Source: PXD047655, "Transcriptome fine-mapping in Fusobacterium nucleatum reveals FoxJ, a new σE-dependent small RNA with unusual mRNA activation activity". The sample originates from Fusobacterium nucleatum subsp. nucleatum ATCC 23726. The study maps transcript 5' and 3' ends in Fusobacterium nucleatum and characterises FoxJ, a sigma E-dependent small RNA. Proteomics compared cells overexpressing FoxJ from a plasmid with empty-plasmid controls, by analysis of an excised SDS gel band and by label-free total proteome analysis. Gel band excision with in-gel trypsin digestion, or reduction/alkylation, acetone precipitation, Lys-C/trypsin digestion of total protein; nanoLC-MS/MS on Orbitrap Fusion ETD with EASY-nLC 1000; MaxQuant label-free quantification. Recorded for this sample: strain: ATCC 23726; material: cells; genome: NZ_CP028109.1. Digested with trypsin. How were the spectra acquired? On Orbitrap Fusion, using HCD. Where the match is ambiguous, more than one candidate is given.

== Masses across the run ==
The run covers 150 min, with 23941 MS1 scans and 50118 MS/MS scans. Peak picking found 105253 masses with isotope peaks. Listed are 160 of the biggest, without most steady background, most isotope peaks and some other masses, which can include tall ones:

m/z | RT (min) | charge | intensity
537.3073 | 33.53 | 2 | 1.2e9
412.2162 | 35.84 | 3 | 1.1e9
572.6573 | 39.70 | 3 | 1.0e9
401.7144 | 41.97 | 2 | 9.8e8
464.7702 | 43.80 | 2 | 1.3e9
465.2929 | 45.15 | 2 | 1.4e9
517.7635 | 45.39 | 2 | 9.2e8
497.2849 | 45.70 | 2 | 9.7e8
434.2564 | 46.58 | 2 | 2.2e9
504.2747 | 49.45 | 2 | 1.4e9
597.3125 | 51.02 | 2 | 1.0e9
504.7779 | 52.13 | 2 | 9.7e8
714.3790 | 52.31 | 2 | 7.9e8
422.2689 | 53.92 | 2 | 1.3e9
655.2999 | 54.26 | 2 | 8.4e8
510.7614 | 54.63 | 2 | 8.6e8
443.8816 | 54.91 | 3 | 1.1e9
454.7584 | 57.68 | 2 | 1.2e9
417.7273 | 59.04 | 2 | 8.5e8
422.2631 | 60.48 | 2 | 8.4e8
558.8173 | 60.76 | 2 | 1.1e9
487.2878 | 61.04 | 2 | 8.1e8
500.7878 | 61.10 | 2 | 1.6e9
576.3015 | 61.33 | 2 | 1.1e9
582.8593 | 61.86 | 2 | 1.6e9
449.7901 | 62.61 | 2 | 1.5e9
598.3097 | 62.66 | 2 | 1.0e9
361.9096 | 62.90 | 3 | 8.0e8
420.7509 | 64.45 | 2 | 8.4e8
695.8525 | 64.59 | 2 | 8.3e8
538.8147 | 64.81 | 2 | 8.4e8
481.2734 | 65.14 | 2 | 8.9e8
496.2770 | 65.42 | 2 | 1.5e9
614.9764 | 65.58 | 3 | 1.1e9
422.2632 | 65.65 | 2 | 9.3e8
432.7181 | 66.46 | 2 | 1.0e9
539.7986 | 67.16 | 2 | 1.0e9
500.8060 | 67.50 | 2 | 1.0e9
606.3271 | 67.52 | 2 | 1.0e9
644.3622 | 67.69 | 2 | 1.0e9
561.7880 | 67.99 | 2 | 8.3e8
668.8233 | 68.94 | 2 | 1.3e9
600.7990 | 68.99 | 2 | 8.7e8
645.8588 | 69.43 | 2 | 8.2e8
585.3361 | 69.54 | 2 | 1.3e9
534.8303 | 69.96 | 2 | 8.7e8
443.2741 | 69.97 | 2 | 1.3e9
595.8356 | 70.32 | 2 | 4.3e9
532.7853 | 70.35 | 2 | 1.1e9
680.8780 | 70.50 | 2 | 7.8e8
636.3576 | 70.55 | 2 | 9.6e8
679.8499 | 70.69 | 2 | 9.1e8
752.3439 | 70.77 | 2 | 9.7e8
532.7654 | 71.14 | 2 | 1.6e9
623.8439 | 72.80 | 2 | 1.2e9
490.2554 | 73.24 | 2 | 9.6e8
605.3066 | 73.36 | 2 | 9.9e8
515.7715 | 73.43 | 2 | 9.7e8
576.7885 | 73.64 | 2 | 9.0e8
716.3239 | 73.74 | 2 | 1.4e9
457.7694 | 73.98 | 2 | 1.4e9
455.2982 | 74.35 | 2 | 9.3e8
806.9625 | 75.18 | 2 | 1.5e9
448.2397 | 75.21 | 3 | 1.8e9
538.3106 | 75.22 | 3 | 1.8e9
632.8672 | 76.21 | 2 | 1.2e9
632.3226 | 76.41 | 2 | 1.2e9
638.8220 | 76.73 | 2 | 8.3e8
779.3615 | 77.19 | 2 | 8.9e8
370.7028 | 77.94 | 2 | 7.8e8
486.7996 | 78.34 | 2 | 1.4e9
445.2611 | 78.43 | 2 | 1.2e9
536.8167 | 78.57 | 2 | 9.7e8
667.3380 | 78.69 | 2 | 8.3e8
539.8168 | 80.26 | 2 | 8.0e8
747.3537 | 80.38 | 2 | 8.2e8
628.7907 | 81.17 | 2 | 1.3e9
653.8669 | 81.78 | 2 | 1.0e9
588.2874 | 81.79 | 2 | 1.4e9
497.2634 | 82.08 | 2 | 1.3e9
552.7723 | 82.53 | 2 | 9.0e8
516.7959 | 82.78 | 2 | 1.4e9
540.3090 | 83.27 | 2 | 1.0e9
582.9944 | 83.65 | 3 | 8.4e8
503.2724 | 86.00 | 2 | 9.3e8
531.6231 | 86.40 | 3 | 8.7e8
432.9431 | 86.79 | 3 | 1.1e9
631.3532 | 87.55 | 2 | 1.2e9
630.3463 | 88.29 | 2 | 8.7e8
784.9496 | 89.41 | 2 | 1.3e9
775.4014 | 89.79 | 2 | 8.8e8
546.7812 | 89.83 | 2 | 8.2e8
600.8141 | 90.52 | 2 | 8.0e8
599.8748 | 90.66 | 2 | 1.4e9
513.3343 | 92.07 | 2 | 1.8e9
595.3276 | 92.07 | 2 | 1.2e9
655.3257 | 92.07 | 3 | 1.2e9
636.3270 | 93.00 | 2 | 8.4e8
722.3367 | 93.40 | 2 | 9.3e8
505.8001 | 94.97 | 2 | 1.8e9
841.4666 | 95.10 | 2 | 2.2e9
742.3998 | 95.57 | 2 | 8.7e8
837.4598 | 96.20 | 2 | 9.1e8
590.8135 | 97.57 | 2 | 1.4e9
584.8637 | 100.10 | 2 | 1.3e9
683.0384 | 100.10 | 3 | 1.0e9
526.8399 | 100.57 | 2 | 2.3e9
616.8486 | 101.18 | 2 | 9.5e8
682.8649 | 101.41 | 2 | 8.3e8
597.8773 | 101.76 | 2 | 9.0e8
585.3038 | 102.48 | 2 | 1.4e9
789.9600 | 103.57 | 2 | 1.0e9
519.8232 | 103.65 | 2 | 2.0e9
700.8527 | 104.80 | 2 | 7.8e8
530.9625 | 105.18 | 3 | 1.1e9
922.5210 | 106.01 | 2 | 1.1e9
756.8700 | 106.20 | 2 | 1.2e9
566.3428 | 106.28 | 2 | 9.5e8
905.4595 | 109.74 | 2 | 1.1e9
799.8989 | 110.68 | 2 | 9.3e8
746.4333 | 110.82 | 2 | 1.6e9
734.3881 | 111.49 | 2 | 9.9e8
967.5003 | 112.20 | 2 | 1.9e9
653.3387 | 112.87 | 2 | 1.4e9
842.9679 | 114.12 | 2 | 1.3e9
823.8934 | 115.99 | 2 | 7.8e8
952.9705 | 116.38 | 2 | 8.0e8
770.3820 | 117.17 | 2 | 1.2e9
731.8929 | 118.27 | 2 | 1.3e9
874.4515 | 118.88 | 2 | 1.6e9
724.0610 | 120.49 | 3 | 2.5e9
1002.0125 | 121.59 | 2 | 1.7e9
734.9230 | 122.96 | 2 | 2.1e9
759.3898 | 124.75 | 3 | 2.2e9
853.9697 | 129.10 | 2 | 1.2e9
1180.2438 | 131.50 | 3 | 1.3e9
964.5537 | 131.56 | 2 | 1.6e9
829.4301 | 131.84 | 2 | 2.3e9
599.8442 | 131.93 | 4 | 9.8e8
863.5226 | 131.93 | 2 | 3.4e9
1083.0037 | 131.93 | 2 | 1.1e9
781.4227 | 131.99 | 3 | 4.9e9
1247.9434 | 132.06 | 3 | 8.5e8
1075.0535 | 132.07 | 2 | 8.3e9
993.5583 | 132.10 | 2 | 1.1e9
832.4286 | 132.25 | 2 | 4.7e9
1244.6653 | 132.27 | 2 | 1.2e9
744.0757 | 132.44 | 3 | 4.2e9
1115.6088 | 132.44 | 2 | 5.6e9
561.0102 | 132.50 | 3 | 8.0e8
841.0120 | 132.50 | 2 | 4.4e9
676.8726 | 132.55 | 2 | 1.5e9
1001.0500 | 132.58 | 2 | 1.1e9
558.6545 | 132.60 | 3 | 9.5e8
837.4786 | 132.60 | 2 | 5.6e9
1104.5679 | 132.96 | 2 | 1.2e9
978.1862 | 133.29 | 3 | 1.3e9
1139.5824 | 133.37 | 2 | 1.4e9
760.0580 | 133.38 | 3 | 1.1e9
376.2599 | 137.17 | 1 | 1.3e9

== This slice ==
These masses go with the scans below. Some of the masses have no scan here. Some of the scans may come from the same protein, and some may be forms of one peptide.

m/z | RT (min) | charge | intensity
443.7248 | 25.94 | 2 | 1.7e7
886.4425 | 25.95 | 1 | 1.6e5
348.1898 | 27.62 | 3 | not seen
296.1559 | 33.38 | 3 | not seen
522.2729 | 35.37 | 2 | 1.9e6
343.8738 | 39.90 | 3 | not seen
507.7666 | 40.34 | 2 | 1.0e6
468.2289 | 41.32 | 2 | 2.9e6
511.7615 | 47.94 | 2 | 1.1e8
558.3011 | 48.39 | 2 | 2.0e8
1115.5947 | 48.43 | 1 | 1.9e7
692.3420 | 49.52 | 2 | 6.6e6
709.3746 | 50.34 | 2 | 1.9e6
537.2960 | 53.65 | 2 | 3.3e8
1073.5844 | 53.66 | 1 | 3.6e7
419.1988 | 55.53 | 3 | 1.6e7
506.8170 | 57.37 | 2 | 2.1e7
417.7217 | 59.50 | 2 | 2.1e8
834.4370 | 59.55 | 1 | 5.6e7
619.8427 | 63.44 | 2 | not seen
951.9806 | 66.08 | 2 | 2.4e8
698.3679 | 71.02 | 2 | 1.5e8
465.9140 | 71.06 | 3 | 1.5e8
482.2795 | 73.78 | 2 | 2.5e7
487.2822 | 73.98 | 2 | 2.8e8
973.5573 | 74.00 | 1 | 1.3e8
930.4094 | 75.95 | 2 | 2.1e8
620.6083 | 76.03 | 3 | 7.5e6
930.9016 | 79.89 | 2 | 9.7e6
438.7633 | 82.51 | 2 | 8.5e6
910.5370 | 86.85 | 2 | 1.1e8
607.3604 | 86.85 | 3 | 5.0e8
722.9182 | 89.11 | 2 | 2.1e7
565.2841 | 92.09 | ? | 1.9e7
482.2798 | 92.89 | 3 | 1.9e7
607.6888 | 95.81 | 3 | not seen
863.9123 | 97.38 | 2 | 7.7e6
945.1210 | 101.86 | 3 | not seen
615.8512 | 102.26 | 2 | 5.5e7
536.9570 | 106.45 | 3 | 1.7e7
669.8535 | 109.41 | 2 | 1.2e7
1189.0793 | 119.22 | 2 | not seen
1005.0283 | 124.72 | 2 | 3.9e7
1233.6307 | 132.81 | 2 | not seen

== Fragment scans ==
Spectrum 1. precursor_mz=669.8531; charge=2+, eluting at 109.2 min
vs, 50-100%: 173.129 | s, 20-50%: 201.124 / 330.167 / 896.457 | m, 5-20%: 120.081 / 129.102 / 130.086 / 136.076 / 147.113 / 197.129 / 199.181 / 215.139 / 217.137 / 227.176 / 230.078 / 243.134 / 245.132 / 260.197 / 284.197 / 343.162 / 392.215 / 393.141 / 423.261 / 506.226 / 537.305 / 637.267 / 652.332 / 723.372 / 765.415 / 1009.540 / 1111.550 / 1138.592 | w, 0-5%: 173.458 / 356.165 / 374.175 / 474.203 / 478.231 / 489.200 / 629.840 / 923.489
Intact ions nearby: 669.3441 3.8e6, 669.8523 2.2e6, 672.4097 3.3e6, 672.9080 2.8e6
Best match: SIEIMIDNYLK (0.99)
Protein: Transcriptional regulator, Fis family (HMPREF0397_0406, D5RB21)
Peak identities: {"129.102": "y1-H2O", "130.086": "y1-NH3", "136.076": "imm. Y", "147.113": "y1", "173.129": "a2", "201.124": "b2", "215.139": "internal IE-CO", "217.137": "internal IM-CO", "230.078": "internal DN", "243.134": "internal IE", "245.132": "internal IM", "260.197": "y2", "330.167": "b3", "343.162": "internal IDN", "356.165": "internal EIM-H2O", "374.175": "internal EIM", "393.141": "internal DNY", "423.261": "y3", "474.203": "internal MIDN", "506.226": "internal IDNY", "537.305": "y4", "652.332": "y5", "765.415": "y6", "896.457": "y7", "1009.540": "y8", "1138.592": "y9"}

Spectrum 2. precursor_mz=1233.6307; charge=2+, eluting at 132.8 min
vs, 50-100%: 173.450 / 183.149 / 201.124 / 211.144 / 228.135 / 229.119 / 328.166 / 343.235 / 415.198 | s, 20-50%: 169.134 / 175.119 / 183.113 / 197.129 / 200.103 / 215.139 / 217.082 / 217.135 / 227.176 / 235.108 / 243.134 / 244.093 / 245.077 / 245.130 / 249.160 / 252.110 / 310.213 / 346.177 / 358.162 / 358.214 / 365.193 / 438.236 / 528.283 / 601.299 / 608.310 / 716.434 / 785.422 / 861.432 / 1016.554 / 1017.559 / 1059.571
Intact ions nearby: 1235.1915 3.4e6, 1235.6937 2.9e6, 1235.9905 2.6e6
Best match: YIDTEDVILVETTISNALEEAK (0.60) or other (0.40)
Protein: Transcriptional regulator, Fis family (HMPREF0397_0406, D5RB21), if the peptide is right
Peak identities: {"201.124": "y2-NH3", "249.160": "a2", "861.432": "y8"}

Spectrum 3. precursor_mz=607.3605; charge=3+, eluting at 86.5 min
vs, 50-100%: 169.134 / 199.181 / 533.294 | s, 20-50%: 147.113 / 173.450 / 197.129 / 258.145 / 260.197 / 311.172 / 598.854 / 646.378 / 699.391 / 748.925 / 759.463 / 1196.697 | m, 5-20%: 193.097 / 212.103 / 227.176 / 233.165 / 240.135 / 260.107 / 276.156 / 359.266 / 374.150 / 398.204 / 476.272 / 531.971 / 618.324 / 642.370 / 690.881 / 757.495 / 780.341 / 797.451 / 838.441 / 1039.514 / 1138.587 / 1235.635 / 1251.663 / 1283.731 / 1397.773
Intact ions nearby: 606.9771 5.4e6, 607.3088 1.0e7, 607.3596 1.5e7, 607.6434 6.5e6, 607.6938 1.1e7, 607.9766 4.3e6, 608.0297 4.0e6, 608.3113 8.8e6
Best match: IIPVNSPNIDRIEVLK (0.99)
Protein: Large ribosomal subunit protein bL19 (rplS, Q8RG80)
Peak identities: {"147.113": "y1", "199.181": "a2", "227.176": "b2", "260.197": "y2", "311.172": "internal PVN", "359.266": "y3", "398.204": "internal PVNS", "531.971": "y14^3+", "598.854": "y10^2+", "642.370": "y11^2+", "690.881": "y12-NH3^2+", "699.391": "y12^2+", "748.925": "y13^2+", "757.495": "y6", "797.451": "y14^2+", "1196.697": "y10", "1283.731": "y11", "1397.773": "y12"}
Probably mixed in: MQNPVTGSGGMLIGTVEK (3+, m/z 606.98): b2 260.107, y2 276.156, b3 374.150, y4 476.272, y5 533.294, y6 646.378, y7 759.463

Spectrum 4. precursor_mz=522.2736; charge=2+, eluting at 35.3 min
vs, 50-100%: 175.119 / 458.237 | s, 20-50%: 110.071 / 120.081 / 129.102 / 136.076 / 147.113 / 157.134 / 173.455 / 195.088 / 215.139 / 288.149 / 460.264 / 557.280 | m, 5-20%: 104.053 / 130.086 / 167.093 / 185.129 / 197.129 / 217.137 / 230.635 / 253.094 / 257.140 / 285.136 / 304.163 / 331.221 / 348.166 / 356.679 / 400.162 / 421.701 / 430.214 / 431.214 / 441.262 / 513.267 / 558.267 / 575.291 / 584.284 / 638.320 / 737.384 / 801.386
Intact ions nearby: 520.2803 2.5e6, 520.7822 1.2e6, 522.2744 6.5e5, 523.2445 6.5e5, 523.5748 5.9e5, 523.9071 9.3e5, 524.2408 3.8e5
Best match: AIFHN[Deamidated]ERR (0.99)
Protein: L-lactate dehydrogenase (ldh, Q8RED8)
Peak identities: {"110.071": "imm. H", "120.081": "imm. F", "157.134": "a2", "175.119": "y1", "185.129": "b2", "253.094": "internal HN[Deamidated]", "257.140": "internal FH-CO", "285.136": "internal FH", "288.149": "y4^2+", "331.221": "y2", "356.679": "y5^2+", "400.162": "internal FHN[Deamidated]", "421.701": "y6-NH3^2+", "430.214": "y6^2+", "460.264": "y3", "513.267": "parent-H2O^2+", "557.280": "y4-H2O", "558.267": "y4-NH3", "575.291": "y4", "584.284": "b5"}

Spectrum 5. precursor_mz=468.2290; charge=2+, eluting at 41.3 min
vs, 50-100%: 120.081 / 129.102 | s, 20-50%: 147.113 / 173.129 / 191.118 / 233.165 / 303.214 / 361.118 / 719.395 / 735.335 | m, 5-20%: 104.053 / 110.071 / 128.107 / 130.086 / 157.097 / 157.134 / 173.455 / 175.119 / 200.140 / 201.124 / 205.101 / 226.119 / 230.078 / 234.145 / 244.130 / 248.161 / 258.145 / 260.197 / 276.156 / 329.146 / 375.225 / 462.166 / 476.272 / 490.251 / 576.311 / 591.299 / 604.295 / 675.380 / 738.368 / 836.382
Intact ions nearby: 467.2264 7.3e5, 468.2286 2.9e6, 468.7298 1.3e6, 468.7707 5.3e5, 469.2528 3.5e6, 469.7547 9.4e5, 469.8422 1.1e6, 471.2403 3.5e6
Best match: VTMNDVEK (0.99)
Protein: Transcriptional regulator, Fis family (HMPREF0397_0406, D5RB21)
Peak identities: {"104.053": "imm. M", "129.102": "y1-H2O", "130.086": "y1-NH3", "147.113": "y1", "173.129": "a2", "201.124": "b2", "258.145": "y2-H2O", "276.156": "y2", "329.146": "internal NDV", "361.118": "internal MND", "375.225": "y3", "462.166": "internal TMND", "490.251": "y4", "604.295": "y5", "735.335": "y6", "836.382": "y7"}

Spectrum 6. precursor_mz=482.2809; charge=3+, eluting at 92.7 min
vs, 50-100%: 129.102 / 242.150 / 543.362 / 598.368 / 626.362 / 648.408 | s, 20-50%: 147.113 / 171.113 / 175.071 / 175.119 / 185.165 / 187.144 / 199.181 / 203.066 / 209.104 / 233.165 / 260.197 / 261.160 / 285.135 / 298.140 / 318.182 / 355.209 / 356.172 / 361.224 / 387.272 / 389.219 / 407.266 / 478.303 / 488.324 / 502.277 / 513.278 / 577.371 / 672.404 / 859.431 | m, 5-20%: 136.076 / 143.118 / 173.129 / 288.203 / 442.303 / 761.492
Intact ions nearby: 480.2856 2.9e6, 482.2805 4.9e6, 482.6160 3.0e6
Best match: ERVQLFEGVVIR (0.99)
Protein: Large ribosomal subunit protein bL19 (rplS, Q8RG80)
Peak identities: {"175.119": "y1", "288.203": "y2", "387.272": "y3", "389.219": "internal QLF", "513.278": "b4", "543.362": "y5", "598.368": "a5", "626.362": "b5", "672.404": "y6"}
Probably mixed in: KFLVVDEIFHAK (3+, m/z 482.61): y1 147.113, y3 355.209, b4 488.324, y4 502.277, y7 859.431

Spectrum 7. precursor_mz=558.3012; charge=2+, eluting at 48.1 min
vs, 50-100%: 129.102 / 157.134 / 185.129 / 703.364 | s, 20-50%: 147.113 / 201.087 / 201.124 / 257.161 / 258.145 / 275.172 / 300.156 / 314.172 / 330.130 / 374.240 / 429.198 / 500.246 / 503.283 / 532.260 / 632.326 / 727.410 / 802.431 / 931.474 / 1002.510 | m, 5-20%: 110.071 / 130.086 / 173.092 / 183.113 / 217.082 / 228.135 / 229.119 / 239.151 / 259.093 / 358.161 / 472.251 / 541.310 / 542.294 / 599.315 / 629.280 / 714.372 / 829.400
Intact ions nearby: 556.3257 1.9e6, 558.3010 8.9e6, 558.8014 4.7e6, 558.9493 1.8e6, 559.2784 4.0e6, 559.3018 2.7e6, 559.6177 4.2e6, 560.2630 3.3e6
Best match: IAEVAEEVQK (0.99)
Protein: Asp23/Gls24 family envelope stress response protein (HMPREF0397_1889, D5RFA4)
Peak identities: {"129.102": "y1-H2O", "130.086": "y1-NH3", "147.113": "y1", "157.134": "a2", "173.092": "internal AE-CO", "185.129": "b2", "201.087": "internal AE", "201.124": "internal EV-CO", "228.135": "internal VQ", "229.119": "internal EV", "257.161": "y2-H2O", "258.145": "y2-NH3", "259.093": "internal EE", "275.172": "y2", "300.156": "internal AEV", "314.172": "b3", "330.130": "internal AEE", "358.161": "internal EEV", "374.240": "y3", "429.198": "internal EVAE", "503.283": "y4", "632.326": "y5", "703.364": "y6", "802.431": "y7", "931.474": "y8", "1002.510": "y9"}

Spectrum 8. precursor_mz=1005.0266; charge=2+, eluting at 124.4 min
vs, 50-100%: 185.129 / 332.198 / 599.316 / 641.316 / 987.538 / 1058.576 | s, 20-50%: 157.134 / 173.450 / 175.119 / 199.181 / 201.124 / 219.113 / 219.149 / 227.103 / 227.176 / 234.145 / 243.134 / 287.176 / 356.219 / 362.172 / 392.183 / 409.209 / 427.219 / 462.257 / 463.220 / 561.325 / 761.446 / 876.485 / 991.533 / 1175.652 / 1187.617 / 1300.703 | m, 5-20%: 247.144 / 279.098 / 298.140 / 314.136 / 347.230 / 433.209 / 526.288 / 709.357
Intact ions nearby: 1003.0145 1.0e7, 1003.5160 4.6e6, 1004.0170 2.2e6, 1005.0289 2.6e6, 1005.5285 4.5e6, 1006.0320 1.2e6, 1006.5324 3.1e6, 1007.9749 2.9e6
Best match: IAFVDYIEAPESLVDLSK (0.99)
Protein: Transcriptional regulator, Fis family (HMPREF0397_0406, D5RB21)
Peak identities: {"157.134": "a2", "185.129": "b2", "201.124": "internal SL", "219.113": "internal AF", "219.149": "internal FV-CO", "227.103": "internal PE", "234.145": "y2", "243.134": "internal IE", "247.144": "internal FV", "279.098": "internal DY", "298.140": "internal EAP", "314.136": "internal PES", "332.198": "b3", "347.230": "y3", "362.172": "internal FVD", "392.183": "internal DYI", "427.219": "internal PESL", "433.209": "internal AFVD", "462.257": "y4", "526.288": "internal PESLV", "561.325": "y5", "641.316": "internal PESLVD", "709.357": "b6", "761.446": "y7", "987.538": "y9", "1058.576": "y10", "1187.617": "y11", "1300.703": "y12"}

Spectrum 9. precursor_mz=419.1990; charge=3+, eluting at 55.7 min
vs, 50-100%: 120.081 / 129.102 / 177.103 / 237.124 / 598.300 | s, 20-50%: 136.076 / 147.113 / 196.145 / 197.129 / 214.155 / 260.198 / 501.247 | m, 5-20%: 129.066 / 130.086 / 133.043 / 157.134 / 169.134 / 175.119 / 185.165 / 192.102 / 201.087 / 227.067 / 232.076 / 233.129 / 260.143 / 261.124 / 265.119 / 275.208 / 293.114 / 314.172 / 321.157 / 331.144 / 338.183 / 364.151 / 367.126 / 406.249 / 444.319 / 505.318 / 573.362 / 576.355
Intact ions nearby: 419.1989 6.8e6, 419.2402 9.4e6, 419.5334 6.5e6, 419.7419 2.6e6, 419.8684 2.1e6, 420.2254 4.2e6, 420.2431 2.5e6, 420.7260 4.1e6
Best match: GFEDAC[Carbamidomethyl]AVMKK (0.99)
Protein: L-lactate dehydrogenase (ldh, Q8RED8)
Peak identities: {"120.081": "imm. F", "129.102": "y1-H2O", "130.086": "y1-NH3", "133.043": "imm. C(cam)", "147.113": "y1", "177.103": "a2", "275.208": "y2", "331.144": "internal C[Carbamidomethyl]AV", "406.249": "y3", "505.318": "y4", "576.355": "y5"}

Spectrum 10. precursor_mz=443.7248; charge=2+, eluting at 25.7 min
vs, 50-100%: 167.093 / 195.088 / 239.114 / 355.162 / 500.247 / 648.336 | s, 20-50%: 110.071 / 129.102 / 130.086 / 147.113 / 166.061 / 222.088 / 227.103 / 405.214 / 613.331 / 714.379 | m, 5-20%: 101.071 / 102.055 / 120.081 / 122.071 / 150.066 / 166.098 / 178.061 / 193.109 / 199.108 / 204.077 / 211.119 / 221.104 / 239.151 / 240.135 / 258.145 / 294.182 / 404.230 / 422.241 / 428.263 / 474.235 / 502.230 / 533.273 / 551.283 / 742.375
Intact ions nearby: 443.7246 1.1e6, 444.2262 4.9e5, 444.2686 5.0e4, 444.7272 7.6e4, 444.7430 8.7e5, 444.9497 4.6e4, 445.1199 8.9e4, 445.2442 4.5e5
Best match: THPEQFK (0.99)
Protein: L-lactate dehydrogenase (ldh, Q8RED8)
Peak identities: {"101.071": "imm. Q", "102.055": "imm. E", "110.071": "imm. H", "120.081": "imm. F", "129.102": "y1-H2O", "130.086": "y1-NH3", "147.113": "y1", "211.119": "a2", "221.104": "b2-H2O", "239.114": "b2", "294.182": "y2", "355.162": "internal PEQ", "404.230": "y3-H2O", "405.214": "y3-NH3", "422.241": "y3", "502.230": "internal PEQF", "533.273": "y4-H2O", "551.283": "y4", "648.336": "y5"}

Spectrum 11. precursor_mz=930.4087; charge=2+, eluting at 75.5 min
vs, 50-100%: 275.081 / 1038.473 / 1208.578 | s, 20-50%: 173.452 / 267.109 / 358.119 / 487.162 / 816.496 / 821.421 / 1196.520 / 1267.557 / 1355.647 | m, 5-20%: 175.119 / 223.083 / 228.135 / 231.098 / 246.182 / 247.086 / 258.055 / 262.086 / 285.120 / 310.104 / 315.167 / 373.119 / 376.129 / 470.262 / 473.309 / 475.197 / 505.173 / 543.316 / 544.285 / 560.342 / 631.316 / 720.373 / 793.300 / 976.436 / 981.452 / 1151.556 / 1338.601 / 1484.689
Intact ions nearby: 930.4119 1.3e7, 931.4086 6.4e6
Best match: NC[Carbamidomethyl]TEFGIGC[Carbamidomethyl]TC[Carbamidomethyl]SNLVK (0.99)
Protein: L-lactate dehydrogenase (ldh, Q8RED8)
Peak identities: {"228.135": "internal NL", "231.098": "internal TE", "246.182": "y2", "247.086": "a2", "258.055": "b2-NH3", "262.086": "internal C[Carbamidomethyl]T", "275.081": "b2", "315.167": "internal SNL", "358.119": "b3-H2O", "376.129": "b3", "473.309": "y4", "475.197": "internal C[Carbamidomethyl]SNL", "487.162": "b4-H2O", "505.173": "b4", "543.316": "y5-NH3", "560.342": "y5", "720.373": "y6", "821.421": "y7", "981.452": "y8", "1038.473": "y9", "1151.556": "y10", "1208.578": "y11", "1355.647": "y12", "1484.689": "y13"}

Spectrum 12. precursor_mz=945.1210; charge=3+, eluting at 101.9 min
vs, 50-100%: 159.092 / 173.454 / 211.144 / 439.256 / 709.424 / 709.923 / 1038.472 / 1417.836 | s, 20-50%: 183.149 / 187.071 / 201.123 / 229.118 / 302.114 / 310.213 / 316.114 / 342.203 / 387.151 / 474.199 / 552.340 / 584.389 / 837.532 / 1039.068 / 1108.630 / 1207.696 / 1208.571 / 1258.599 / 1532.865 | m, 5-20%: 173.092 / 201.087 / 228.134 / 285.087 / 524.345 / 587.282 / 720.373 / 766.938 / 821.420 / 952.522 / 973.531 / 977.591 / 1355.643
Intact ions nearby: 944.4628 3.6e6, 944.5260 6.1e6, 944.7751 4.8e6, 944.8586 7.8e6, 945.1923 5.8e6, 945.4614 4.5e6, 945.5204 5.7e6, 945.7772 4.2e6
Best match: TAWDIISGKNC[Carbamidomethyl]TEFGIGC[Carbamidomethyl]TC[Carbamidomethyl]SNLVK isolated at M+2 (0.85) or other (0.15)
Protein: L-lactate dehydrogenase (ldh, Q8RED8)
Peak identities: {"159.092": "imm. W", "173.092": "b2", "474.199": "b4", "587.282": "b5", "720.373": "y6", "821.420": "y7", "1038.472": "y9", "1208.571": "y11", "1355.643": "y12"}

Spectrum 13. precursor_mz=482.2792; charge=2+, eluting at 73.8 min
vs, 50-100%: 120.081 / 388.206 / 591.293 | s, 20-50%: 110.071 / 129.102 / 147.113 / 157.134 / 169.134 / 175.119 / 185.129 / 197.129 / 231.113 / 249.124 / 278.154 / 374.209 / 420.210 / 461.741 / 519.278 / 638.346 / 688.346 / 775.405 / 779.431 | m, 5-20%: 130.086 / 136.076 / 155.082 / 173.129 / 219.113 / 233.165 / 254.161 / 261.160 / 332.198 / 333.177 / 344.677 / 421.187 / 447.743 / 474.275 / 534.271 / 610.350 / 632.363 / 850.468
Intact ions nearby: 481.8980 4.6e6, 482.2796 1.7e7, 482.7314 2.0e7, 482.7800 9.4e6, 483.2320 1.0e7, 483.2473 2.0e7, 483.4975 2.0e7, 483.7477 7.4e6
Best match: IAFLVSGEK (0.99)
Protein: Transcriptional regulator, Fis family (HMPREF0397_0406, D5RB21)
Peak identities: {"120.081": "imm. F", "129.102": "y1-H2O", "130.086": "y1-NH3", "147.113": "y1", "157.134": "a2", "185.129": "b2", "332.198": "b3", "333.177": "y3", "420.210": "y4", "519.278": "y5", "632.363": "y6", "779.431": "y7", "850.468": "y8"}
Probably mixed in: EFPGIMDR (2+, m/z 482.73): y1 175.119, y3 421.187, y4 534.271, y5 591.293, y6 688.346

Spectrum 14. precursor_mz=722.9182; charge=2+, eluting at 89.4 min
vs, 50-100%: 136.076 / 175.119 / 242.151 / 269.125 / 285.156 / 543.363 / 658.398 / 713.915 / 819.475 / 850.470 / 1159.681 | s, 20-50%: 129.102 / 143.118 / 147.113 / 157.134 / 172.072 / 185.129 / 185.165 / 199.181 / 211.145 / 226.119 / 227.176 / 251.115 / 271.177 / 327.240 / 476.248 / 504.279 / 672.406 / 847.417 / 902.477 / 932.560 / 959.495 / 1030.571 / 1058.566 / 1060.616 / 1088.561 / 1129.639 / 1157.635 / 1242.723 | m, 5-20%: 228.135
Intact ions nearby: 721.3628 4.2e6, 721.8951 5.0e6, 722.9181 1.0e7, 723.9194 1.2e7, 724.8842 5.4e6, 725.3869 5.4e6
Same neutral mass as scan 6, at another charge, but 3 min earlier. Shared peaks include scan 6's y1, y5 and y6.
Best match: ERVQLFEGVVIR (0.99)
Protein: Large ribosomal subunit protein bL19 (rplS, Q8RG80)
Peak identities: {"175.119": "y1", "228.135": "internal VQ", "269.125": "b2-NH3", "271.177": "y2-NH3", "543.363": "y5", "658.398": "y11^2+", "672.406": "y6", "713.915": "parent-H2O^2+", "819.475": "y7", "902.477": "b7", "932.560": "y8", "959.495": "b8", "1030.571": "a9", "1058.566": "b9", "1060.616": "y9", "1129.639": "a10", "1157.635": "b10", "1159.681": "y10"}
Probably mixed in: AIGILQDVEGAGTAK (2+, m/z 721.90): y1 147.113, b2 185.129, b3 242.151, y6 504.279, y9 847.417, y11 1088.561

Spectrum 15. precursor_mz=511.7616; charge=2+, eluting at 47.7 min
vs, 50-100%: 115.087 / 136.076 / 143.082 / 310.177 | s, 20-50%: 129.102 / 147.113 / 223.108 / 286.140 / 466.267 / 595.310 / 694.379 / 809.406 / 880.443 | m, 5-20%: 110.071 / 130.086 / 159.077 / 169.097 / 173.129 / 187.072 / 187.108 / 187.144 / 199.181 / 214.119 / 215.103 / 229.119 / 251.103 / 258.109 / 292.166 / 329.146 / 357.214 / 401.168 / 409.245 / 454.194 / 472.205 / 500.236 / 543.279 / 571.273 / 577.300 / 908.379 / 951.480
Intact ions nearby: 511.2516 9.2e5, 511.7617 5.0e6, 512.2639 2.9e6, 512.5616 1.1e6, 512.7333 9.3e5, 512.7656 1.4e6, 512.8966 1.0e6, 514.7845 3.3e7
Best match: AAADVEGVYK (0.99)
Protein: Asp23/Gls24 family envelope stress response protein (HMPREF0397_1889, D5RFA4)
Peak identities: {"115.087": "a2", "129.102": "y1-H2O", "130.086": "y1-NH3", "136.076": "imm. Y", "143.082": "b2", "147.113": "y1", "159.077": "internal AD-CO", "187.072": "internal AD", "187.108": "internal DV-CO", "214.119": "b3", "215.103": "internal DV", "229.119": "internal VE", "258.109": "internal AAD", "286.140": "internal ADV", "292.166": "y2-H2O", "310.177": "y2", "329.146": "b4", "401.168": "internal DVEG", "409.245": "y3", "466.267": "y4", "577.300": "y5-H2O", "595.310": "y5", "694.379": "y6", "809.406": "y7", "880.443": "y8", "951.480": "y9"}

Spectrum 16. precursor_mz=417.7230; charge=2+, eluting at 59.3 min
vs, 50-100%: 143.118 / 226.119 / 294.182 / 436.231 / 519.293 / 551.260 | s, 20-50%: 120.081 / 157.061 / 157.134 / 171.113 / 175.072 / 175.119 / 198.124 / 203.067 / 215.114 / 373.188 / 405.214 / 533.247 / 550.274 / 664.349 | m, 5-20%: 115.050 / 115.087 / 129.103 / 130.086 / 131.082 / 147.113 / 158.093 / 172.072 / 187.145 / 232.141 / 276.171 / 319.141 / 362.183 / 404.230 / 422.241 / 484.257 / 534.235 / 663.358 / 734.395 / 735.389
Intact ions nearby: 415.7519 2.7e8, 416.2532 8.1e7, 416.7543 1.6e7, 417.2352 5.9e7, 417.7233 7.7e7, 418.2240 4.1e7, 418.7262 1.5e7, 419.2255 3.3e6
Best match: SDIPQFK (0.99)
Protein: Large ribosomal subunit protein bL19 (rplS, Q8RG80)
Peak identities: {"120.081": "imm. F", "129.103": "y1-H2O", "130.086": "y1-NH3", "147.113": "y1", "175.072": "a2", "203.067": "b2", "276.171": "y2-H2O", "294.182": "y2", "373.188": "internal PQF", "404.230": "y3-H2O", "405.214": "y3-NH3", "422.241": "y3", "519.293": "y4"}

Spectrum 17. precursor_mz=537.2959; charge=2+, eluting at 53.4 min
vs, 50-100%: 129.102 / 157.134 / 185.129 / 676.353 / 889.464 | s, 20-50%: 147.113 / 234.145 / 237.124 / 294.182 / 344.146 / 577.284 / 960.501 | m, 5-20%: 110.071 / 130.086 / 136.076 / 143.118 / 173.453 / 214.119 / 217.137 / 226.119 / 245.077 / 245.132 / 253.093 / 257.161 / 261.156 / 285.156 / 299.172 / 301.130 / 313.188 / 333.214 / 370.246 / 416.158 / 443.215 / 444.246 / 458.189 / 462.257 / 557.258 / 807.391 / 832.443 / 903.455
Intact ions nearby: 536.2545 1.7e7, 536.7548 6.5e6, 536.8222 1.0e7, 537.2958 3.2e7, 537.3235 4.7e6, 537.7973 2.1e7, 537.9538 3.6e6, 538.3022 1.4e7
Best match: LAGGVVDEVSK (0.99)
Protein: Asp23/Gls24 family envelope stress response protein (HMPREF0397_1889, D5RFA4)
Peak identities: {"129.102": "y1-H2O", "130.086": "y1-NH3", "147.113": "y1", "157.134": "a2", "185.129": "b2", "214.119": "internal GGV", "234.145": "y2", "245.077": "internal DE", "285.156": "internal AGGV", "299.172": "b4", "313.188": "internal GGVV", "333.214": "y3", "344.146": "internal VDE", "443.215": "internal VVDE", "444.246": "y4-H2O", "462.257": "y4", "577.284": "y5", "676.353": "y6", "832.443": "y8", "889.464": "y9", "960.501": "y10"}

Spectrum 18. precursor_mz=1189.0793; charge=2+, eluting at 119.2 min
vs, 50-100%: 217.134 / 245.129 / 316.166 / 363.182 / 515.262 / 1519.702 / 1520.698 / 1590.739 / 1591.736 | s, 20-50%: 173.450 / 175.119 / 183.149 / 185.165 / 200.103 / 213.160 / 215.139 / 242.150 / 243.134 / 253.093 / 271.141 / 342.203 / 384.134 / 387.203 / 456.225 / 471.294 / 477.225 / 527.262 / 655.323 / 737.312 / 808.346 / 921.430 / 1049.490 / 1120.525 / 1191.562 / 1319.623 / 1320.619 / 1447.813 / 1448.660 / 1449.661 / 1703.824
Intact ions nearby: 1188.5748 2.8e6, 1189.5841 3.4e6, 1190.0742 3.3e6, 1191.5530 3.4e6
Best match: none found
Part of the spectrum fits: GTPFAAQIAAEQAAQIAMENGMR (2+, m/z 1188.58): y1 175.119, y3 363.182, y4 477.225, y6 737.312, y7 808.346, y8 921.430, y9 1049.490, y10 1120.525, y11 1191.562, y12 1319.623, y13 1448.660, y14 1519.702, y15 1590.739, y16 1703.824

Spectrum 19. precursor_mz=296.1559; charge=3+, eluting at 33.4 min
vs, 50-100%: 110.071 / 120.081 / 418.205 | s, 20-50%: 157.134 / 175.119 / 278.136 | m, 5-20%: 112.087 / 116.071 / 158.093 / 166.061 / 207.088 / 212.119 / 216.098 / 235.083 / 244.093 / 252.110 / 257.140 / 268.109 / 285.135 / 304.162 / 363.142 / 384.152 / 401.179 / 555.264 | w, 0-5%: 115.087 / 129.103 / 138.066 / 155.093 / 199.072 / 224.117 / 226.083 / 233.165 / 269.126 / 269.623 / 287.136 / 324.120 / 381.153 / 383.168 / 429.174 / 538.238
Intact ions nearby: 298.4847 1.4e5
Against scan 4, this peptide measures about 157.09 Da lighter. Recurring here: that scan's y1. Shifted by that mass, divided by the ion's charge: scan 4's y4 to 418.205 (y3 here), y5^2+ to 278.136 (y4^2+ here).
Best match: AIFHNER (0.99)
Protein: L-lactate dehydrogenase (ldh, Q8RED8)
Peak identities: {"110.071": "imm. H", "112.087": "imm. R-NH3", "120.081": "imm. F", "157.134": "a2", "158.093": "y1-NH3", "175.119": "y1", "216.098": "internal NE-CO", "226.083": "internal NE-H2O", "244.093": "internal NE", "252.110": "internal HN", "257.140": "internal FH-CO", "269.623": "y4-NH3^2+", "278.136": "y4^2+", "285.135": "internal FH", "287.136": "y2-NH3", "304.162": "y2", "363.142": "internal HNE-H2O", "381.153": "internal HNE", "401.179": "y3-NH3", "418.205": "y3", "538.238": "y4-NH3", "555.264": "y4"}

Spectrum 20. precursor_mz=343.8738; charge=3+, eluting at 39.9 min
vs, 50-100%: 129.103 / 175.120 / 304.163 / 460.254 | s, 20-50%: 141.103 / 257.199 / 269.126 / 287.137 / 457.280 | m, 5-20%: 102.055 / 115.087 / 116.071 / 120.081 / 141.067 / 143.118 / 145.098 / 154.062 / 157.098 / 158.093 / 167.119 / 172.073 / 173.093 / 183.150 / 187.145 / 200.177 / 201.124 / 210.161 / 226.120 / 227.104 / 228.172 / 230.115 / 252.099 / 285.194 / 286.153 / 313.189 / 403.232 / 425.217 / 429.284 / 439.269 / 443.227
Best match: KVTAGIGVER (0.99)
Protein: Large ribosomal subunit protein bL19 (rplS, Q8RG80)
Peak identities: {"102.055": "imm. E", "129.103": "internal GV-CO", "145.098": "internal TA-CO", "157.098": "internal GV", "158.093": "y1-NH3", "173.093": "internal TA", "175.120": "y1", "200.177": "a2", "201.124": "internal VT", "210.161": "b2-H2O", "228.172": "b2", "230.115": "internal TAG", "286.153": "y2-H2O", "287.137": "y2-NH3", "304.163": "y2", "403.232": "y3", "429.284": "a5", "439.269": "b5-H2O", "443.227": "y4-NH3", "457.280": "b5", "460.254": "y4"}

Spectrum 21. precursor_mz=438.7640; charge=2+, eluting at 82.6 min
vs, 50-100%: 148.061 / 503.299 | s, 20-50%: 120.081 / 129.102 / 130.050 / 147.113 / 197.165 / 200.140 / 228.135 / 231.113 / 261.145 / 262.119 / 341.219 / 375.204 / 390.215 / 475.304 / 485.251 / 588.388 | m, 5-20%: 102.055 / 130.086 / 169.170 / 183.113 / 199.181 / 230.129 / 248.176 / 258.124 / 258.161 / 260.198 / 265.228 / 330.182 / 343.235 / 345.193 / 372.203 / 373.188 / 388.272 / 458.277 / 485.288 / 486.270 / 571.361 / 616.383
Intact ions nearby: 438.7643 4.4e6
Best match: KFNIIIE (0.95)
Protein: Transcriptional regulator, Fis family (HMPREF0397_0406, D5RB21)
Peak identities: {"102.055": "imm. E", "120.081": "imm. F", "130.050": "y1-H2O", "148.061": "y1", "200.140": "internal NI-CO", "228.135": "internal NI", "248.176": "a2", "258.161": "b2-H2O", "261.145": "y2", "262.119": "internal FN", "341.219": "internal NII", "372.203": "b3-H2O", "373.188": "b3-NH3", "375.204": "internal FNI", "390.215": "b3", "475.304": "a4", "485.288": "b4-H2O", "486.270": "b4-NH3", "503.299": "b4", "588.388": "a5", "616.383": "b5"}

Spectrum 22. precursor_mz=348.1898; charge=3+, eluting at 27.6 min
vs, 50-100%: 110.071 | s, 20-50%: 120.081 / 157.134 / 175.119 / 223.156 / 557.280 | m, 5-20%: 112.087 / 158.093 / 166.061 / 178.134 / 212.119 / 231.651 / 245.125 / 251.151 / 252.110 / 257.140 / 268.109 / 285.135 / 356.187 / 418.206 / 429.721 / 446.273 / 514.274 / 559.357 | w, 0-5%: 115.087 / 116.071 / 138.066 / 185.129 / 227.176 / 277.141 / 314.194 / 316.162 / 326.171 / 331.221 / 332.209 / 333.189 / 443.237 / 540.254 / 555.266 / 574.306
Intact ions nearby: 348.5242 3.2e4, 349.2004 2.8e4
Against scan 4, this peptide measures about 0.99 Da lighter. Shared peaks include that scan's b2, y1 and y2. Moved by the same mass, divided by the ion's charge: scan 4's y4 to 574.306, y5^2+ to 356.187, y6^2+ to 429.721.
Best match: AIFHNERR (0.99)
Protein: L-lactate dehydrogenase (ldh, Q8RED8)
Peak identities: {"110.071": "imm. H", "112.087": "imm. R-NH3", "120.081": "imm. F", "157.134": "a2", "158.093": "y1-NH3", "175.119": "y1", "185.129": "b2", "252.110": "internal HN", "257.140": "internal FH-CO", "285.135": "internal FH", "314.194": "y2-NH3", "331.221": "y2", "356.187": "y5^2+", "429.721": "y6^2+", "443.237": "y3-NH3", "557.280": "y4-NH3", "574.306": "y4"}

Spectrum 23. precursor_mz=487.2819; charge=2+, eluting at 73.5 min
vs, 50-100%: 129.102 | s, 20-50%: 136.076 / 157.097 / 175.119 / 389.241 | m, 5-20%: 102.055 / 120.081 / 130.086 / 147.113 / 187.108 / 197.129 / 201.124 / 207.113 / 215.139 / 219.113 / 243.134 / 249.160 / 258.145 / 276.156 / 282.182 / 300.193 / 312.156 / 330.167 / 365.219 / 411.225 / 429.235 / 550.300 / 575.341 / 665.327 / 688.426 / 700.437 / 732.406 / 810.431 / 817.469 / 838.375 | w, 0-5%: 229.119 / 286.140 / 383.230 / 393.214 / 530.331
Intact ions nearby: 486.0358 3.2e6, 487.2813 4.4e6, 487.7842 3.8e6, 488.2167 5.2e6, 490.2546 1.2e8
Best match: GVELSVLEK (0.99)
Protein: L-lactate dehydrogenase (ldh, Q8RED8)
Peak identities: {"102.055": "imm. E", "129.102": "a2", "130.086": "y1-NH3", "147.113": "y1", "157.097": "b2", "187.108": "internal SV", "201.124": "internal LS", "215.139": "internal EL-CO", "229.119": "internal VE", "243.134": "internal EL", "258.145": "a3", "276.156": "y2", "282.182": "internal LSV-H2O", "286.140": "b3", "300.193": "internal LSV", "312.156": "internal ELS-H2O", "330.167": "internal ELS", "389.241": "y3", "429.235": "internal VELS", "575.341": "y5", "688.426": "y6", "817.469": "y7"}

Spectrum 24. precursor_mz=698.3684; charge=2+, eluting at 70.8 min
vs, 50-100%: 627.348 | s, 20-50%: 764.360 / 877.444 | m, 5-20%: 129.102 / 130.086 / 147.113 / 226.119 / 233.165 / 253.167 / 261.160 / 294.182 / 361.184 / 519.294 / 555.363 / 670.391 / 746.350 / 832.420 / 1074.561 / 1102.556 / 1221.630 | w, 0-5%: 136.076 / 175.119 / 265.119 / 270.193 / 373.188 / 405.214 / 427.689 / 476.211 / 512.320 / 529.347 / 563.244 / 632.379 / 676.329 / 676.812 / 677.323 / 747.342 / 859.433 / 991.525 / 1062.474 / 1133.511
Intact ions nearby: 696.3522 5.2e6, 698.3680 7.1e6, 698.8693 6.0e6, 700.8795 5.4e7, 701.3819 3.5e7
Against scan 16, the neutral mass is about 561.29 Da heavier. The peaks in common include scan 16's y1, y2 and y4. Moved by the same mass: scan 16's b2 to 764.360 (b6 here).
Best match: EYLRSDIPQFK (0.90)
Protein: Large ribosomal subunit protein bL19 (rplS, Q8RG80)
Peak identities: {"129.102": "y1-H2O", "130.086": "y1-NH3", "136.076": "imm. Y", "147.113": "y1", "226.119": "internal PQ", "265.119": "a2", "270.193": "internal LR", "294.182": "y2", "373.188": "internal PQF", "405.214": "y3-NH3", "519.294": "y4", "632.379": "y5", "746.350": "b6-H2O", "764.360": "b6", "859.433": "b7-H2O", "877.444": "b7", "1074.561": "a9", "1102.556": "b9"}

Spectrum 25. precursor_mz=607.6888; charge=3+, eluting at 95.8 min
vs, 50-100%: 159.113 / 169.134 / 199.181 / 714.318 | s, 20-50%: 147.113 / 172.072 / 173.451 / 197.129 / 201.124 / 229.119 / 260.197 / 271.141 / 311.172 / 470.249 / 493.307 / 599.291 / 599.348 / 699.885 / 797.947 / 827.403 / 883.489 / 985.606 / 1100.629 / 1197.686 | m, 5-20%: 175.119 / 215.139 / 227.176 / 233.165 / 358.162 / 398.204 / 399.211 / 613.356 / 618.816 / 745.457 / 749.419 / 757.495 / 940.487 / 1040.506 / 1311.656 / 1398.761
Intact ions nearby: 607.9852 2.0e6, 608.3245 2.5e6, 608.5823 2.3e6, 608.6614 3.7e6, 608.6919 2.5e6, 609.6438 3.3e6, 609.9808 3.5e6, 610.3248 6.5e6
Compared with scan 3, this peptide measures about 0.98 Da heavier. Shared peaks include that scan's b2, y1, y2 and y6. Moved by the same mass, divided by the ion's charge: scan 3's y10 to 1197.686, y10^2+ to 599.348, y12 to 1398.761, y12^2+ to 699.885, y13^2+ to 749.419.
Best match: IIPVNSPN[Deamidated]IDRIEVLK (0.99)
Protein: Large ribosomal subunit protein bL19 (rplS, Q8RG80)
Peak identities: {"147.113": "y1", "199.181": "a2", "227.176": "b2", "260.197": "y2", "311.172": "internal PVN", "398.204": "internal PVNS", "493.307": "y8^2+", "599.348": "y10^2+", "699.885": "y12^2+", "749.419": "y13^2+", "757.495": "y6", "797.947": "y14^2+", "985.606": "y8", "1100.629": "y9", "1197.686": "y10", "1398.761": "y12"}

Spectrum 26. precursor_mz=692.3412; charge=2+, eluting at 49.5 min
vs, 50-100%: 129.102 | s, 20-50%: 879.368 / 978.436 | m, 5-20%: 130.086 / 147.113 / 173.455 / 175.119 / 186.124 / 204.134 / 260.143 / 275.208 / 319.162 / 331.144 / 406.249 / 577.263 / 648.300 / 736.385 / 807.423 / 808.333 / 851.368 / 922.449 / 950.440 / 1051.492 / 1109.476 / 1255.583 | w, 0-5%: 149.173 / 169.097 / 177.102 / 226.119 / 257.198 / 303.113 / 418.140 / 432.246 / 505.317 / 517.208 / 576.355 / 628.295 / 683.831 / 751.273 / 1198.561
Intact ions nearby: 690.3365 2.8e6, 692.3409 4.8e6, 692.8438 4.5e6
Against scan 9, the neutral mass is about 128.09 Da heavier. The peaks in common include that scan's y1, y2, y3, y4 and y5.
Best match: KGFEDAC[Carbamidomethyl]AVMKK (0.99)
Protein: L-lactate dehydrogenase (ldh, Q8RED8)
Peak identities: {"129.102": "y1-H2O", "130.086": "y1-NH3", "147.113": "y1", "169.097": "b2-NH3", "186.124": "b2", "257.198": "y2-H2O", "260.143": "internal MK", "275.208": "y2", "303.113": "internal AC[Carbamidomethyl]A", "331.144": "internal C[Carbamidomethyl]AV", "406.249": "y3", "418.140": "internal DAC[Carbamidomethyl]A", "505.317": "y4", "576.355": "y5", "577.263": "b5", "628.295": "y11^2+", "648.300": "b6", "683.831": "parent-NH3^2+", "736.385": "y6", "807.423": "y7", "808.333": "b7", "851.368": "a8", "879.368": "b8", "922.449": "y8", "950.440": "a9", "978.436": "b9", "1051.492": "y9", "1109.476": "b10", "1198.561": "y10", "1255.583": "y11"}

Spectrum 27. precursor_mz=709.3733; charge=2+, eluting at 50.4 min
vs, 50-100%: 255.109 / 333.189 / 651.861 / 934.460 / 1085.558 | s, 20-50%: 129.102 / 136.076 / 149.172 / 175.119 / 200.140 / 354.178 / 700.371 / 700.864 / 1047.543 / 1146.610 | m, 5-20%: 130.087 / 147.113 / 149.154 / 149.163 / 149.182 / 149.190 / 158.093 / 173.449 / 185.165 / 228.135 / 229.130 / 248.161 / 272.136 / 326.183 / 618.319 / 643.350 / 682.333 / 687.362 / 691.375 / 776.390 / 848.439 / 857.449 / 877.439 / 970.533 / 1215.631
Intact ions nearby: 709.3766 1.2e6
Best match: N[Deamidated]RVIGTGTGLDSAR (0.99)
Protein: L-lactate dehydrogenase (ldh, Q8RED8)
Peak identities: {"158.093": "y1-NH3", "175.119": "y1", "229.130": "y2-NH3", "255.109": "b2-NH3", "272.136": "b2", "333.189": "y3", "354.178": "b3-NH3", "618.319": "y6", "643.350": "y13-NH3^2+", "651.861": "y13^2+", "700.371": "parent-H2O^2+", "700.864": "parent-NH3^2+", "776.390": "y8", "857.449": "b9", "877.439": "y9", "934.460": "y10", "970.533": "b10", "1047.543": "y11", "1085.558": "b11", "1146.610": "y12"}

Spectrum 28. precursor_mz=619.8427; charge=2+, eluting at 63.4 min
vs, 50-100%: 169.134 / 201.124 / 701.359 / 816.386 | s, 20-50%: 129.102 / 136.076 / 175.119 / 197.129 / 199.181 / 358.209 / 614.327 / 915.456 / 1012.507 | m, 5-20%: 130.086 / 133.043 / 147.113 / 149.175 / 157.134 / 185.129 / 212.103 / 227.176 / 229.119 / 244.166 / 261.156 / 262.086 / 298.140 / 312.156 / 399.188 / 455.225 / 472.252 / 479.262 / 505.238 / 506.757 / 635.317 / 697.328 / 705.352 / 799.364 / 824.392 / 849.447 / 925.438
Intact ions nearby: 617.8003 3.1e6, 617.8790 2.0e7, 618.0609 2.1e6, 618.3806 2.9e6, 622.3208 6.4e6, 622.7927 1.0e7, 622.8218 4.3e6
Against scan 25, the neutral mass is about 582.37 Da lighter. Shared peaks include that scan's b2. Shifted by that mass, divided by the ion's charge: scan 25's y6 to 175.119 (y1 here), y12 to 816.386 (y7 here), y14^2+ to 506.757 (y9^2+ here).
Best match: IIPVN[Deamidated]SPNIDR (0.99)
Protein: Large ribosomal subunit protein bL19 (rplS, Q8RG80)
Peak identities: {"169.134": "internal PV-CO", "175.119": "y1", "197.129": "internal PV", "199.181": "a2", "201.124": "internal ID-CO", "212.103": "internal PN", "227.176": "b2", "229.119": "internal ID", "312.156": "internal PVN[Deamidated]", "399.188": "internal PVN[Deamidated]S", "506.757": "y9^2+", "614.327": "y5", "701.359": "y6", "799.364": "y7-NH3", "816.386": "y7", "915.456": "y8", "1012.507": "y9"}

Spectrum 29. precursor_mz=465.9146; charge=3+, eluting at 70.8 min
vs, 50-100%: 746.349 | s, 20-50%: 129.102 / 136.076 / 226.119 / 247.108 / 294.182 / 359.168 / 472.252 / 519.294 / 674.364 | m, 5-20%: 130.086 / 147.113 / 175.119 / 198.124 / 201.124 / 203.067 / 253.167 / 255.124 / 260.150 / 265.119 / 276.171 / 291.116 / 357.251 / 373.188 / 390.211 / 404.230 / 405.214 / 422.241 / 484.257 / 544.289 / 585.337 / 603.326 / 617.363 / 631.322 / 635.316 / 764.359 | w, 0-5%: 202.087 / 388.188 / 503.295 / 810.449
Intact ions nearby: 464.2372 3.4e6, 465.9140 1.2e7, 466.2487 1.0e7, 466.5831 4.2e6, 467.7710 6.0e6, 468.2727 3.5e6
Same neutral mass as scan 24, in a different charge state and at about the same time. Shared peaks include that scan's b6, y1, y2 and y4.
Best match: EYLRSDIPQFK (0.99)
Protein: Large ribosomal subunit protein bL19 (rplS, Q8RG80)
Peak identities: {"129.102": "y1-H2O", "130.086": "y1-NH3", "136.076": "imm. Y", "147.113": "y1", "198.124": "internal PQ-CO", "203.067": "internal SD", "226.119": "internal PQ", "260.150": "y4^2+", "265.119": "a2", "276.171": "y2-H2O", "294.182": "y2", "359.168": "internal RSD", "373.188": "internal PQF", "388.188": "b3-H2O", "404.230": "y3-H2O", "405.214": "y3-NH3", "422.241": "y3", "472.252": "internal LRSD", "519.294": "y4", "544.289": "b4-H2O", "631.322": "b5-H2O", "746.349": "b6-H2O", "764.359": "b6"}

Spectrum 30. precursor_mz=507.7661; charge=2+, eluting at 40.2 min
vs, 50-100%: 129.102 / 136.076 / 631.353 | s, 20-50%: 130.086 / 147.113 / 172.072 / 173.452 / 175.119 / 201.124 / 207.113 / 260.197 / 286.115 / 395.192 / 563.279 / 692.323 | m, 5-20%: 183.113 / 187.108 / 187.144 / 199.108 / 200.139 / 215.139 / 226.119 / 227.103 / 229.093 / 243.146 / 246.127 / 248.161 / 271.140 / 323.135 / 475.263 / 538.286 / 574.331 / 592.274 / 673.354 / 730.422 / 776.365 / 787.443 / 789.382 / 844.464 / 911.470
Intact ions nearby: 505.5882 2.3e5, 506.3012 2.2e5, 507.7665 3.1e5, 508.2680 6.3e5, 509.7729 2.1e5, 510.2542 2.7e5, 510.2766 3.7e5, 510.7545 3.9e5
Best match: YANKYDLK (0.90)
Protein: Transcriptional regulator, Fis family (HMPREF0397_0406, D5RB21)
Peak identities: {"129.102": "y1-H2O", "130.086": "y1-NH3", "136.076": "imm. Y", "147.113": "y1", "207.113": "a2", "260.197": "y2", "538.286": "y4"}
Probably mixed in: NGGGVGVNVSR (2+, m/z 508.27): b2 172.072, y1 175.119, b3 229.093, b4 286.115, y4 475.263, y5 574.331, y6 631.353, y7 730.422, y8 787.443, y9 844.464

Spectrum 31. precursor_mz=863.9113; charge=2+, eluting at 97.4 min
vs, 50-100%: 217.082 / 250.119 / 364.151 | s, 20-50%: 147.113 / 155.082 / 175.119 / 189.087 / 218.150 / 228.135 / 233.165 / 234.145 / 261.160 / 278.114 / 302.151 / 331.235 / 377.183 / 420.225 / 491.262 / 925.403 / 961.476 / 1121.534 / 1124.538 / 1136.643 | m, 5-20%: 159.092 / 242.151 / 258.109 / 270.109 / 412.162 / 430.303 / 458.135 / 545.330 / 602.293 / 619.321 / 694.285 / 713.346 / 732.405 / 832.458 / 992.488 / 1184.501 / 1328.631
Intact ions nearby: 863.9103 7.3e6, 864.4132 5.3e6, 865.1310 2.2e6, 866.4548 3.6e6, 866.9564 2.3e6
Best match: VSDPGFYNDIQAWSK (0.99)
Protein: Pyridine nucleotide-disulfide oxidoreductase (cdr, D5REX5)
Peak identities: {"147.113": "y1", "159.092": "imm. W", "234.145": "y2", "270.109": "internal DPG", "302.151": "internal PGF", "420.225": "y3", "491.262": "y4", "602.293": "y5-NH3", "619.321": "y5", "694.285": "internal PGFYND", "713.346": "y12^2+", "732.405": "y6", "961.476": "y8", "1124.538": "y9", "1328.631": "y11"}

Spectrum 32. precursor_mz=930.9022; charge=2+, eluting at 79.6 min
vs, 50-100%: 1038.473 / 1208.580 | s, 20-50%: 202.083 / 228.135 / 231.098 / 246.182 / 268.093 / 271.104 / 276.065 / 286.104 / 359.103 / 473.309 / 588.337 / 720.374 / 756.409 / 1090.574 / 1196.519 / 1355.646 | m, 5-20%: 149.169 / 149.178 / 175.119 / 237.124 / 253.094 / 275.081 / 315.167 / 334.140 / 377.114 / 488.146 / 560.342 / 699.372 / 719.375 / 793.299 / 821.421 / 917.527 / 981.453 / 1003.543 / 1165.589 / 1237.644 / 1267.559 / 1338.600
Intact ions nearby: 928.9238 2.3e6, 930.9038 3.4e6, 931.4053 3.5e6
Against scan 11, this peptide measures about 0.99 Da heavier. Shared peaks include scan 11's y4, y5, y6, y7, y8, y9, y11 and y12. Shifted by that mass: that scan's b2 to 276.065, b3 to 377.114.
Best match: N[Deamidated]C[Carbamidomethyl]TEFGIGC[Carbamidomethyl]TC[Carbamidomethyl]SNLVK (0.99)
Protein: L-lactate dehydrogenase (ldh, Q8RED8)
Peak identities: {"202.083": "internal SN", "228.135": "internal NL", "231.098": "internal TE", "246.182": "y2", "276.065": "b2", "315.167": "internal SNL", "334.140": "internal EFG", "359.103": "b3-H2O", "377.114": "b3", "473.309": "y4", "488.146": "b4-H2O", "560.342": "y5", "720.374": "y6", "821.421": "y7", "981.453": "y8", "1038.473": "y9", "1208.580": "y11", "1355.646": "y12"}

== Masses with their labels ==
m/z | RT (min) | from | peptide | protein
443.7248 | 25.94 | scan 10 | THPEQFK | ldh
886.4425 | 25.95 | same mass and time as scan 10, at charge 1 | THPEQFK | ldh
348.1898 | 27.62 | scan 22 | AIFHNERR | ldh
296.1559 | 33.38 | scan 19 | AIFHNER | ldh
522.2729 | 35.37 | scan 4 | AIFHN[Deamidated]ERR | ldh
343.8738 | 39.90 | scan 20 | KVTAGIGVER | rplS
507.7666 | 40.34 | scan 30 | YANKYDLK | Transcriptional regulator, Fis family (D5RB21)
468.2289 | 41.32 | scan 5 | VTMNDVEK | Transcriptional regulator, Fis family (D5RB21)
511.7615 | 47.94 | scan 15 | AAADVEGVYK | Asp23/Gls24 family envelope stress response protein (D5RFA4)
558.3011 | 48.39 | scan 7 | IAEVAEEVQK | Asp23/Gls24 family envelope stress response protein (D5RFA4)
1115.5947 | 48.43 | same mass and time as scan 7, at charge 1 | IAEVAEEVQK | Asp23/Gls24 family envelope stress response protein (D5RFA4)
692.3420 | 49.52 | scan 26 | KGFEDAC[Carbamidomethyl]AVMKK | ldh
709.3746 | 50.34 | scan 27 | N[Deamidated]RVIGTGTGLDSAR | ldh
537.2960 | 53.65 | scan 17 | LAGGVVDEVSK | Asp23/Gls24 family envelope stress response protein (D5RFA4)
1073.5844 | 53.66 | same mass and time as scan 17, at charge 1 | LAGGVVDEVSK | Asp23/Gls24 family envelope stress response protein (D5RFA4)
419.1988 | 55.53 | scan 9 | GFEDAC[Carbamidomethyl]AVMKK | ldh
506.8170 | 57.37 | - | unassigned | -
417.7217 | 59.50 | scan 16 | SDIPQFK | rplS
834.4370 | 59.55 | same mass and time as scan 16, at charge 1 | SDIPQFK | rplS
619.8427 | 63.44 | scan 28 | IIPVN[Deamidated]SPNIDR | rplS
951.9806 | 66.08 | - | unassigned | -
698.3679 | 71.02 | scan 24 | EYLRSDIPQFK | rplS
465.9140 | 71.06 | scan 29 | EYLRSDIPQFK | rplS
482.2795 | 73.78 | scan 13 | IAFLVSGEK | Transcriptional regulator, Fis family (D5RB21)
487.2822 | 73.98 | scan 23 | GVELSVLEK | ldh
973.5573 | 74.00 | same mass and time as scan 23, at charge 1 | GVELSVLEK | ldh
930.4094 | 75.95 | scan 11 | NC[Carbamidomethyl]TEFGIGC[Carbamidomethyl]TC[Carbamidomethyl]SNLVK | ldh
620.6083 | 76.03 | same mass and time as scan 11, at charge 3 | NC[Carbamidomethyl]TEFGIGC[Carbamidomethyl]TC[Carbamidomethyl]SNLVK | ldh
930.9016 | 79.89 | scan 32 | N[Deamidated]C[Carbamidomethyl]TEFGIGC[Carbamidomethyl]TC[Carbamidomethyl]SNLVK | ldh
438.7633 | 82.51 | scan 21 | KFNIIIE | Transcriptional regulator, Fis family (D5RB21)
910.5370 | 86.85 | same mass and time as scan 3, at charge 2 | IIPVNSPNIDRIEVLK | rplS
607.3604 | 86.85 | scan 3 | IIPVNSPNIDRIEVLK | rplS
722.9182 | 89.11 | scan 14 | ERVQLFEGVVIR | rplS
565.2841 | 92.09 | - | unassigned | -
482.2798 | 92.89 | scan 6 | ERVQLFEGVVIR | rplS
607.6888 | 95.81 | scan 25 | IIPVNSPN[Deamidated]IDRIEVLK | rplS
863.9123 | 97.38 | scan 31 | VSDPGFYNDIQAWSK | cdr
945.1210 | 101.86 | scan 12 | TAWDIISGKNC[Carbamidomethyl]TEFGIGC[Carbamidomethyl]TC[Carbamidomethyl]SNLVK isolated at M+2 | ldh
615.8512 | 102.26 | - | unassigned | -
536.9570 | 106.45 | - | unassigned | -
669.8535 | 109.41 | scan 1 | SIEIMIDNYLK | Transcriptional regulator, Fis family (D5RB21)
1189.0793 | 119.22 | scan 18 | unassigned | -
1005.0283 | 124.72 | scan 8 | IAFVDYIEAPESLVDLSK | Transcriptional regulator, Fis family (D5RB21)
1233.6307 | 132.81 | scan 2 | YIDTEDVILVETTISNALEEAK (uncertain) | Transcriptional regulator, Fis family (D5RB21), if the peptide is right

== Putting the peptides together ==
- Scans 1, 5, 8, 13, 21 and 30: 6 peptides of Transcriptional regulator, Fis family (HMPREF0397_0406, D5RB21). These scans cover residues 4-12, 93-110, 151-158, 195-205, 218-225 and 259-265 of its 265 residues. Scan 2 may belong here too.
- Scans 3, 6, 14, 16, 20, 24, 25, 28 and 29: 6 peptides of Large ribosomal subunit protein bL19 (rplS, Q8RG80). These scans cover residues 12-22, 39-50 and 64-89 of its 116 residues.
- Scans 4, 9, 10, 11, 12, 19, 22, 23, 26, 27 and 32: 9 peptides of L-lactate dehydrogenase (ldh, Q8RED8). These scans cover residues 139-152, 200-215, 220-252 and 296-307 of its 318 residues.
- Scans 7, 15 and 17: 3 peptides of Asp23/Gls24 family envelope stress response protein (HMPREF0397_1889, D5RFA4). These scans cover residues 30-50 and 84-93 of its 131 residues.